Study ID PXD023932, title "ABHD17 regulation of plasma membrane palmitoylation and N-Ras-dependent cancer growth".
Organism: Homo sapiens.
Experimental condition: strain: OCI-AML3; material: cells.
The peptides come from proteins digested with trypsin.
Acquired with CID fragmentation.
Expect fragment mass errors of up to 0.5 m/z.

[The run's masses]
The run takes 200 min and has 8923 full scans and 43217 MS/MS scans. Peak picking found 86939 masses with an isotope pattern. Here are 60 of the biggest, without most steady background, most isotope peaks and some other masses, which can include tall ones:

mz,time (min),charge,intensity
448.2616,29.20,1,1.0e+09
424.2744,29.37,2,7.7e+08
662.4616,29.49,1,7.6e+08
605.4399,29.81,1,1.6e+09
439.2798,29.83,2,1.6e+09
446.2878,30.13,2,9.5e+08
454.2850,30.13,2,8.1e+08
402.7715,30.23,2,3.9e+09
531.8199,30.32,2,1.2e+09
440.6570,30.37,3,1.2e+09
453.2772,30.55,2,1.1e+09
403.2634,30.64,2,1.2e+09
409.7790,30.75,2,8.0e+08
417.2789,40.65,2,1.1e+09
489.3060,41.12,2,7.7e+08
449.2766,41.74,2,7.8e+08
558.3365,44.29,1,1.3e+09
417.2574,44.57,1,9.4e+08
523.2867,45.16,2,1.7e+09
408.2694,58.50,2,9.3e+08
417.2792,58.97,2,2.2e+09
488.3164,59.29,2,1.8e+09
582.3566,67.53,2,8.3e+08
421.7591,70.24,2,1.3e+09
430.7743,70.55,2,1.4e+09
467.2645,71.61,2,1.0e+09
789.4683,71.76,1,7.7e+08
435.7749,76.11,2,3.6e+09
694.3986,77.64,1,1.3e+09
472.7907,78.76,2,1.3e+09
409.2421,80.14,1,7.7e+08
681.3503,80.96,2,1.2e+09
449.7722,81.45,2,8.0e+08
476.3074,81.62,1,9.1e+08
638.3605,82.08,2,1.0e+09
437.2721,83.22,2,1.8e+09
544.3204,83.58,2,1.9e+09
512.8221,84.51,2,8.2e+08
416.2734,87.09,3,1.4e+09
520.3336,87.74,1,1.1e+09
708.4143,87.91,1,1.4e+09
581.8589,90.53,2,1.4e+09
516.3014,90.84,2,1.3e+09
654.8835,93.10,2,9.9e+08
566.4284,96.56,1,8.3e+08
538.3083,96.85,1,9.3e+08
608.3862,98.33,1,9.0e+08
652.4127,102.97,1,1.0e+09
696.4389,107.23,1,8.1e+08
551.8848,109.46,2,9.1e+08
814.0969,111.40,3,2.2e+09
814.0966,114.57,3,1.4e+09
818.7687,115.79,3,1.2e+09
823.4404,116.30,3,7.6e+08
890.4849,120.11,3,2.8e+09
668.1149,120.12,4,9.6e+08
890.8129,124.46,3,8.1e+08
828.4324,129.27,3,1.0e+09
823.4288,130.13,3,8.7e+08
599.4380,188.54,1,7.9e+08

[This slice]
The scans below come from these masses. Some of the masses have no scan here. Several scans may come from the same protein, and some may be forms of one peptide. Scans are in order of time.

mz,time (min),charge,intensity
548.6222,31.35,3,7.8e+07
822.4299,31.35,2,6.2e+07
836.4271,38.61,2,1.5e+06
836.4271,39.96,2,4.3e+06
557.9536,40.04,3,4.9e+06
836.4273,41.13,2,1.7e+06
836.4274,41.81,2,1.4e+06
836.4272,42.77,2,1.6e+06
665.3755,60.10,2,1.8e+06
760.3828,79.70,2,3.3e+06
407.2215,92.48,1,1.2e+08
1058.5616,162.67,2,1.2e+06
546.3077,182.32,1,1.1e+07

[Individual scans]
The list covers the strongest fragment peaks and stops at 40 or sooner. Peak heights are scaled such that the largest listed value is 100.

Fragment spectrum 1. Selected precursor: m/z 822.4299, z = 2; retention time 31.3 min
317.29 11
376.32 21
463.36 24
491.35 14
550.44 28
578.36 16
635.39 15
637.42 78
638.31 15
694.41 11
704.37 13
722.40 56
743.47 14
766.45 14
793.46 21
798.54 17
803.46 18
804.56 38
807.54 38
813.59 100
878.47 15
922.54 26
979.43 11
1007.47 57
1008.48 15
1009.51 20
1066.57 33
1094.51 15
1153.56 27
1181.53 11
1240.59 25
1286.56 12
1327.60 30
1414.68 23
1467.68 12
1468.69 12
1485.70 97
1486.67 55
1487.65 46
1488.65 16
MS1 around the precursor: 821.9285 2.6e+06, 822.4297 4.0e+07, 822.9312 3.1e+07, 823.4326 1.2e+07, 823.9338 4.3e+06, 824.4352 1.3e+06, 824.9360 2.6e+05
Assigned peaks: 463.36 (y2+ +SK[TMT6plex]) | 550.44 (y3+ +S) | 637.42 (y4+ +S) | 766.45 (y5+ +E) | 922.54 (y7+ +VG) | 1009.51 (y8+ +S) | 1066.57 (y9+ +G) | 1153.56 (y10+ +S) | 1240.59 (y11+ +S) | 1327.60 (y12+ +S) | 317.29 (b1+ +[TMT6plex]-S) | 491.35 (b3+ +SS) | 578.36 (b4+ +S) | 635.39 (b5+ +G) | 722.40 (b6+ +S) | 878.47 (b8+ +VG) | 1007.47 (b9+ +E) | 1094.51 (b10+ +S) | 1181.53 (b11+ +S) | 704.37 (b6-H2O+) | 803.46 (b7-H2O+) | 694.41 (a6+) | 793.46 (a7+) | 376.32 (y1+ or a2+) | 813.59 (p-H2O++) | 638.31 (y4+ M+1) | 1008.48 (b9+ M+1)
Hits:
  [TMT6plex]-SSSSGSVGESSSK[TMT6plex]: 99%
From: Keratin, type I cytoskeletal 10 (KRT10, P13645) (or a close relative), a common contaminant

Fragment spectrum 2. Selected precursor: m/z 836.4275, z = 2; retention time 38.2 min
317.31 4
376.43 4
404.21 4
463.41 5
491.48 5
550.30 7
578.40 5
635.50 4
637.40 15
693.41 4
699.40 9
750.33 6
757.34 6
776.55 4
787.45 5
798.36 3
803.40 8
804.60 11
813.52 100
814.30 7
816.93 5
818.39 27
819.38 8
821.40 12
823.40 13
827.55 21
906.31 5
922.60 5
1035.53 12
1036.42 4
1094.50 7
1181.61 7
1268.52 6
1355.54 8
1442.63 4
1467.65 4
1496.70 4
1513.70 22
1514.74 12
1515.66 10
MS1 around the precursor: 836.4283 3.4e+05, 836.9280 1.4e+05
Against scan 1, this peptide measures about 28.00 Da heavier. Recurring here: scan 1's b1+, b3+, b4+, y4+ and y7+. Moved by the same mass: that scan's b6+ to 750.33, b8+ to 906.31, b9+ to 1035.53, y12+ to 1355.54.
Assigned peaks: 637.40 (y4+) | 823.40 (y6+ +GE) | 922.60 (y7+ +V) | 1355.54 (y12+) | 317.31 (b1+ +[TMT6plex]-S) | 404.21 (b2+ +S) | 491.48 (b3+ +S) | 578.40 (b4+ +S) | 750.33 (b6+ +GS[Formyl]) | 906.31 (b8+ +VG) | 1035.53 (b9+ +E) | 821.40 (a7+) | 827.55 (p-H2O++) | 1036.42 (b9+ M+1)
Hits:
  [TMT6plex]-SSSSGS[Formyl]VGESSSK[TMT6plex]: 90%
From: Keratin, type I cytoskeletal 10 (KRT10, P13645) (or a close relative), a common contaminant

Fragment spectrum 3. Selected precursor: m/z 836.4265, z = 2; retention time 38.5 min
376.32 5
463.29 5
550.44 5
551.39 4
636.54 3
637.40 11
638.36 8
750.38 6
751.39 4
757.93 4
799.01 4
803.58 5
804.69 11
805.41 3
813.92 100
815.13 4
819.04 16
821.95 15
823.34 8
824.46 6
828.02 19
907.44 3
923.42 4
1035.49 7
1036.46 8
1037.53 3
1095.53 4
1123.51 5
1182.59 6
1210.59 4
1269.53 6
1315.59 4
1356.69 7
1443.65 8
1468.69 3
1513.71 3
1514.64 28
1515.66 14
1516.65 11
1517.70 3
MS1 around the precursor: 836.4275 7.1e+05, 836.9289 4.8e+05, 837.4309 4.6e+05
Assigned peaks: 550.44 (y3+ +SSK[TMT6plex]) | 637.40 (y4+ +S) | 823.34 (y6+ +GE) | 750.38 (b6+) | 1035.49 (b9+ +VGE) | 805.41 (y6-H2O+) | 751.39 (b6+ M+1)
Hits:
  [TMT6plex]-SSSSGS[Formyl]VGESSSK[TMT6plex]: 25%
  something unlisted: 75%
From: Keratin, type I cytoskeletal 10 (KRT10, P13645) (or a close relative), a common contaminant, if the peptide is right

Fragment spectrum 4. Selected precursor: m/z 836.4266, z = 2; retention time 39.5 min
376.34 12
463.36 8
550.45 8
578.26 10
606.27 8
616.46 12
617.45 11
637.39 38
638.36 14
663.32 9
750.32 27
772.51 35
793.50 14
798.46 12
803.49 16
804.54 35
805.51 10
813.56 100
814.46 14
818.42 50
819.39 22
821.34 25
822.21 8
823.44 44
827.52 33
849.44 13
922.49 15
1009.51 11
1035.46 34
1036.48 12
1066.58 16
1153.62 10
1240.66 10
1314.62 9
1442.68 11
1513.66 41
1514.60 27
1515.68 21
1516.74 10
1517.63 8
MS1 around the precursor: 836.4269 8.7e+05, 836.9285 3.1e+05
Assigned peaks: 376.34 (y1+ +K[TMT6plex]) | 463.36 (y2+ +S) | 550.45 (y3+ +S) | 637.39 (y4+ +S) | 823.44 (y6+ +GE) | 922.49 (y7+ +V) | 1009.51 (y8+ +S) | 1066.58 (y9+ +G) | 1153.62 (y10+ +S) | 1240.66 (y11+ +S) | 606.27 (b4+) | 663.32 (b5+ +G) | 750.32 (b6+ +S) | 849.44 (b7+ +V) | 1035.46 (b9+ +GE) | 578.26 (a4+) | 827.52 (p-H2O++) | 638.36 (y4+ M+1) | 1036.48 (b9+ M+1)
Hits:
  [TMT6plex]-SS[Formyl]SSGSVGESSSK[TMT6plex]: 40%
  [TMT6plex]-S[Formyl]SSSGSVGESSSK[TMT6plex]: 40%
  [TMT6plex]-SSS[Formyl]SGSVGESSSK[TMT6plex]: 10%
Positional isomers that this scan does not fully resolve.
From: Keratin, type I cytoskeletal 10 (KRT10, P13645) (or a close relative), a common contaminant

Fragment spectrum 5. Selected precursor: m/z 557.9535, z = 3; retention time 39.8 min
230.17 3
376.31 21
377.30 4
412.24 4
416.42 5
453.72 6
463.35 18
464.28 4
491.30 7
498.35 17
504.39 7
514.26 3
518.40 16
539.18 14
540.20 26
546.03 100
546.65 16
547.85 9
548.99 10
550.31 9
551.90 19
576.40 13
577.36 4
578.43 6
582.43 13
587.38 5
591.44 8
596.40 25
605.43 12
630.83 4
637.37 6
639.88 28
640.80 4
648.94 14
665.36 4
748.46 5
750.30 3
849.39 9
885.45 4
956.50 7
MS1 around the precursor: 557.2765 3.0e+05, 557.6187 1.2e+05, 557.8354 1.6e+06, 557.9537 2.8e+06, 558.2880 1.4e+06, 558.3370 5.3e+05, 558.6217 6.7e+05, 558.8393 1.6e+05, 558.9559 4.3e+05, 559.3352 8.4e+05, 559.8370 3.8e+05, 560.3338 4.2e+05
Assigned peaks: no ion series assigned
Hits: not identified

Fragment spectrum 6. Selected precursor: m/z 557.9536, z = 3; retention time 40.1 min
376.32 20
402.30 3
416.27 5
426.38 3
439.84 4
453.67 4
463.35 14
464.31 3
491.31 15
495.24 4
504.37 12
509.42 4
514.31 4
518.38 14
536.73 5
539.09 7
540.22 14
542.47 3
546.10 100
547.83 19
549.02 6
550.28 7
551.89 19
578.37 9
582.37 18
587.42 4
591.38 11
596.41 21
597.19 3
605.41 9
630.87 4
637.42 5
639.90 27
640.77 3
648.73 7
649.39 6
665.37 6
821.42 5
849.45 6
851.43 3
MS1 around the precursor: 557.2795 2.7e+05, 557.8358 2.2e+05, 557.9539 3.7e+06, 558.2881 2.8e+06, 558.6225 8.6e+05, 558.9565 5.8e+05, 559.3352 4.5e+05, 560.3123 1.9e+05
Assigned peaks: 376.32 (y1+ +K[TMT6plex]) | 463.35 (y2+ +S) | 665.37 (y4+ +S[Formyl]S) | 851.43 (y6+ +GE) | 426.38 (y6++) | 547.83 (y9++ +GSV) | 591.38 (y10++ +S) | 491.31 (b3+ +[TMT6plex]-SSS) | 578.37 (b4+ +S) | 821.42 (b7+ +GSV) | 439.84 (b8++ +G) | 504.37 (b9++ +E) | 605.41 (b11++ +S[Formyl]S) | 582.37 (y10-H2O++) | 596.41 (b11-H2O++) | 639.90 (b12-H2O++) | 464.31 (y2+ M+1)
Hits:
  [TMT6plex]-SSSSGSVGES[Formyl]SSK[TMT6plex]: 25%
  [TMT6plex]-SSSSGSVGESS[Formyl]SK[TMT6plex]: 5%
  something unlisted: 70%
Positional isomers that this scan does not fully resolve.
From: Keratin, type I cytoskeletal 10 (KRT10, P13645) (or a close relative), a common contaminant, if the peptide is right

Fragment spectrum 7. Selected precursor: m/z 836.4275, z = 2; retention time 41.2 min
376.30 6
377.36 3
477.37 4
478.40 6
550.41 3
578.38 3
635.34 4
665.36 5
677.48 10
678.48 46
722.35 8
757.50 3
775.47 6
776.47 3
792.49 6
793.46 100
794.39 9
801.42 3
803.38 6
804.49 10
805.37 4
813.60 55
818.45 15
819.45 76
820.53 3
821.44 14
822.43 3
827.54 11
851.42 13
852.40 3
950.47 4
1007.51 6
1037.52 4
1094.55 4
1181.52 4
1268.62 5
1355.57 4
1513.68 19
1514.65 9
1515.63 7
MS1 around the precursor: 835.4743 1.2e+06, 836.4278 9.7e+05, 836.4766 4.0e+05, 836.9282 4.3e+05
Against scan 1, this peptide measures about 28.00 Da heavier. Recurring here: scan 1's b4+, b5+, b6+, b9+ and y3+. Shifted by that mass: that scan's y4+ to 665.36, y5+ to 794.39, y7+ to 950.47, y8+ to 1037.52, y12+ to 1355.57.
Assigned peaks: 550.41 (y3+ +SSK[TMT6plex]) | 665.36 (y4+ +S[Formyl]) | 794.39 (y5+ +E) | 851.42 (y6+ +G) | 950.47 (y7+ +V) | 1037.52 (y8+ +S) | 1355.57 (y12+) | 678.48 (y12++) | 578.38 (b4+) | 635.34 (b5+ +G) | 722.35 (b6+ +S) | 821.44 (b7+ +V) | 1007.51 (b9+ +GE) | 803.38 (b7-H2O+) | 793.46 (a7+) | 827.54 (p-H2O++) | 822.43 (b7+ M+1) | 852.40 (y6+ M+1)
Hits:
  [TMT6plex]-SSSSGSVGES[Formyl]SSK[TMT6plex]: 70%
  [TMT6plex]-SSSSGSVGESS[Formyl]SK[TMT6plex]: 10%
  [TMT6plex]-SSSSGSVGESSS[Formyl]K[TMT6plex]: 10%
Positional isomers that this scan does not fully resolve.
From: Keratin, type I cytoskeletal 10 (KRT10, P13645) (or a close relative), a common contaminant

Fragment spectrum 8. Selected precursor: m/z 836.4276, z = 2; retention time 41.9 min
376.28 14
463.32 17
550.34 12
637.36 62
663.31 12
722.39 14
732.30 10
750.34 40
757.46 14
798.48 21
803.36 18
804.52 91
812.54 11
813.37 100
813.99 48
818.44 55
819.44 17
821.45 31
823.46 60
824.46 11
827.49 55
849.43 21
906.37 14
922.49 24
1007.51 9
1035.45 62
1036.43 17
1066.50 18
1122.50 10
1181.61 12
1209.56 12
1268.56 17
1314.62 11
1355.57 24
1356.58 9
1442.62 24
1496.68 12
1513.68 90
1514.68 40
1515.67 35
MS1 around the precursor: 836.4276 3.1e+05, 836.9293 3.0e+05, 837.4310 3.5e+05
The same precursor as scan 2, but 4 min later. A modification may sit on another residue here, which would move the fragments between the two sites. The peaks in common include that scan's b6+, b8+, b9+, y4+, y6+, y7+ and y12+.
Assigned peaks: 463.32 (y2+ +SK[TMT6plex]) | 550.34 (y3+ +S) | 637.36 (y4+ +S) | 823.46 (y6+ +GE) | 922.49 (y7+ +V) | 1066.50 (y9+ +GS) | 1181.61 (y10+ +S[Formyl]) | 1268.56 (y11+ +S) | 1355.57 (y12+ +S) | 663.31 (b5+) | 750.34 (b6+ +S) | 849.43 (b7+ +V) | 906.37 (b8+ +G) | 1035.45 (b9+ +E) | 1122.50 (b10+ +S) | 1209.56 (b11+ +S) | 732.30 (b6-H2O+) | 722.39 (a6+) | 1007.51 (a9+) | 376.28 (y1+ or a2+) | 827.49 (p-H2O++) | 824.46 (y6+ M+1) | 1036.43 (b9+ M+1) | 1356.58 (y12+ M+1)
Hits:
  [TMT6plex]-SSSS[Formyl]GSVGESSSK[TMT6plex]: 70%
  [TMT6plex]-SSS[Formyl]SGSVGESSSK[TMT6plex]: 15%
  something unlisted: 15%
Positional isomers that this scan does not fully resolve.
From: Keratin, type I cytoskeletal 10 (KRT10, P13645) (or a close relative), a common contaminant

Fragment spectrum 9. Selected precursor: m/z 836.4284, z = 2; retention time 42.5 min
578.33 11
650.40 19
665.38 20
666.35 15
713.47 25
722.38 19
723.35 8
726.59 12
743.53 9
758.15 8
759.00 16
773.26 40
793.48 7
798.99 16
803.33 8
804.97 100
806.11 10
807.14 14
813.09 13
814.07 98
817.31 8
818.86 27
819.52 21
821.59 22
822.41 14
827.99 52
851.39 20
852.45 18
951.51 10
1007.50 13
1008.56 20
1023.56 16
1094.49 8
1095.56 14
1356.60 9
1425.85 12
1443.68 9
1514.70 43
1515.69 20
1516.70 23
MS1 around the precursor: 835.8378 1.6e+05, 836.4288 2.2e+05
Assigned peaks: 665.38 (y4+) | 851.39 (y6+ +GE) | 722.38 (b6+) | 821.59 (b7+ +V) | 1007.50 (b9+ +GE) | 803.33 (b7-H2O+) | 793.48 (a7+) | 578.33 (b4+ or y3+) | 1094.49 (y9+ or b10+) | 723.35 (b6+ M+1) | 822.41 (b7+ M+1)
Hits:
  [TMT6plex]-SSSSGSVGESS[Formyl]SK[TMT6plex]: 15%
  [TMT6plex]-SSSSGSVGESSS[Formyl]K[TMT6plex]: 15%
  [TMT6plex]-SSSSGSVGES[Formyl]SSK[TMT6plex]: 10%
  something unlisted: 60%
Positional isomers that this scan does not fully resolve.
From: Keratin, type I cytoskeletal 10 (KRT10, P13645) (or a close relative), a common contaminant, if the peptide is right

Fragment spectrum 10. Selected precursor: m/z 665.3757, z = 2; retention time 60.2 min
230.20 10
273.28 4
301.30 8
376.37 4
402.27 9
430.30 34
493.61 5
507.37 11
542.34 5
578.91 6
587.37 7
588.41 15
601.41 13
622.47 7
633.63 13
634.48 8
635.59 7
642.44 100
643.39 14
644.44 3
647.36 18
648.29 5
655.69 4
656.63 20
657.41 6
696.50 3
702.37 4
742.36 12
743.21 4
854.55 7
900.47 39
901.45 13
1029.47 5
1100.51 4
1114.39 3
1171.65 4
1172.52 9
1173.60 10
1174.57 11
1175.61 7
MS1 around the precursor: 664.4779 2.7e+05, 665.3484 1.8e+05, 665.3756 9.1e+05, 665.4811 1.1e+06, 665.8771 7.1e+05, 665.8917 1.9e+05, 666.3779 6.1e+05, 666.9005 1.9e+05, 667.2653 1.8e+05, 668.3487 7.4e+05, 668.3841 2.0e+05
Assigned peaks: 376.37 (y1+ +K[TMT6plex]) | 588.41 (y3+ +PS[Formyl]) | 702.37 (y4+ +N) | 900.47 (y6+ +PT) | 1029.47 (y7+ +E) | 301.30 (b1+ +[TMT6plex]-A) | 430.30 (b2+ +E) | 742.36 (b5+ +PTN) | 273.28 (a1+) | 402.27 (a2+ or y5++) | 656.63 (p-H2O++) | 743.21 (b5+ M+1) | 901.45 (y6+ M+1)
Hits:
  [TMT6plex]-AEPTNPS[Formyl]K[TMT6plex]: 85%
  something unlisted: 15%
From: Apoptosis-associated speck-like protein containing a CARD (PYCARD, Q9ULZ3)

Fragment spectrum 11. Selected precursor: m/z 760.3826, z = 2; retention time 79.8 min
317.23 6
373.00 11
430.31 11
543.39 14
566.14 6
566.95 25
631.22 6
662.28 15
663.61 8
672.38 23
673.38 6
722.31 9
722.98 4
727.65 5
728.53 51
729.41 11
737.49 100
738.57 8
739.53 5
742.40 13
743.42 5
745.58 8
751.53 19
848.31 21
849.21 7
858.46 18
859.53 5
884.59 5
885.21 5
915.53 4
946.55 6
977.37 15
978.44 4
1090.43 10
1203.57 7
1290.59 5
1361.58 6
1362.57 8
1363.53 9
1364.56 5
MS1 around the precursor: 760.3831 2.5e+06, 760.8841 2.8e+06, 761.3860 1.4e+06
Assigned peaks: 662.28 (y8+) | 848.31 (y10+ +GE) | 977.37 (y11+ +E) | 1090.43 (y12+ +L) | 317.23 (b1+ +[TMT6plex]-S) | 430.31 (b2+ +L) | 543.39 (b3+ +L) | 672.38 (b4+ +E) | 729.41 (b5+ +G) | 858.46 (b6+ +E) | 915.53 (b7+ +G) | 751.53 (p-H2O++) | 673.38 (b4+ M+1) | 849.21 (y10+ M+1) | 859.53 (b6+ M+1) | 978.44 (y11+ M+1)
Hits:
  [TMT6plex]-SLLEGEGS[Formyl]SGGGGR: 45%
  [TMT6plex]-SLLEGEGSS[Formyl]GGGGR: 45%
  something unlisted: 10%
Positional isomers that this scan does not fully resolve.
From: Keratin, type I cytoskeletal 10 (KRT10, P13645) (or a close relative), a common contaminant

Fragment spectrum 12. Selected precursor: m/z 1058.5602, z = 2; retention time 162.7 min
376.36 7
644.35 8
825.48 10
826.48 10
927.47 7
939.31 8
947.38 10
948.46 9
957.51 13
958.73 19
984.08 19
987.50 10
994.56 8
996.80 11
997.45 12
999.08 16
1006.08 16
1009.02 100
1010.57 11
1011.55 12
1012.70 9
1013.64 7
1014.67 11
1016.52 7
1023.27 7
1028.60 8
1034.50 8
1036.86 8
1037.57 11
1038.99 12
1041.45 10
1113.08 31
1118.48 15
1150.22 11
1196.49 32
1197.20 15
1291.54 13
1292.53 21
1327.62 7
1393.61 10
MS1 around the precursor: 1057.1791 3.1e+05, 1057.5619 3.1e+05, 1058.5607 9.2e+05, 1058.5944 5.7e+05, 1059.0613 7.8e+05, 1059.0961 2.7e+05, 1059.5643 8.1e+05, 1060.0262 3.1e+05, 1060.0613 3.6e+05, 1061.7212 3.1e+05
Assigned peaks: 376.36 (y1+ +K[TMT6plex]) | 1291.54 (y8+) | 825.48 (b5+)
Hits:
  [TMT6plex]-LFSFTPAWNWTC[Carbamidomethyl]K[TMT6plex]: 60%
  something unlisted: 40%
From: Apoptosis-associated speck-like protein containing a CARD (PYCARD, Q9ULZ3), if the peptide is right

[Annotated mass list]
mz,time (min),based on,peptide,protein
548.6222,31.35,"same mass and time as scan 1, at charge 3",[TMT6plex]-SSSSGSVGESSSK[TMT6plex],"KRT10 (or a close relative), a contaminant"
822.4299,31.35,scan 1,[TMT6plex]-SSSSGSVGESSSK[TMT6plex],"KRT10 (or a close relative), a contaminant"
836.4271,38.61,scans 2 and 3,[TMT6plex]-SSSSGS[Formyl]VGESSSK[TMT6plex],"KRT10 (or a close relative), a contaminant"
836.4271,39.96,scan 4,[TMT6plex]-SS[Formyl]SSGSVGESSSK[TMT6plex] (site uncertain),"KRT10 (or a close relative), a contaminant"
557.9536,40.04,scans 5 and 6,[TMT6plex]-SSSSGSVGES[Formyl]SSK[TMT6plex] (only a guess),"KRT10 (or a close relative), a contaminant, if the peptide is right"
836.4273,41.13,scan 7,[TMT6plex]-SSSSGSVGES[Formyl]SSK[TMT6plex] (site uncertain),"KRT10 (or a close relative), a contaminant"
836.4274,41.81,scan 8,[TMT6plex]-SSSS[Formyl]GSVGESSSK[TMT6plex] (site uncertain),"KRT10 (or a close relative), a contaminant"
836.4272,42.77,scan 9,[TMT6plex]-SSSSGSVGESS[Formyl]SK[TMT6plex] (only a guess),"KRT10 (or a close relative), a contaminant, if the peptide is right"
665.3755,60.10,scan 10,[TMT6plex]-AEPTNPS[Formyl]K[TMT6plex],PYCARD
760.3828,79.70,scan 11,[TMT6plex]-SLLEGEGS[Formyl]SGGGGR (site uncertain),"KRT10 (or a close relative), a contaminant"
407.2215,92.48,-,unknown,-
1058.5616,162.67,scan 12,[TMT6plex]-LFSFTPAWNWTC[Carbamidomethyl]K[TMT6plex] (uncertain),"PYCARD, if the peptide is right"
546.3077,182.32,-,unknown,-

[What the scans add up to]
- Scans 1, 2, 4, 7, 8 and 11: 2 peptides of Keratin, type I cytoskeletal 10 (KRT10, P13645), a common contaminant. These scans cover residues 451-464 and 568-580 of its 584 residues. Scans 3, 6 and 9 may belong here too.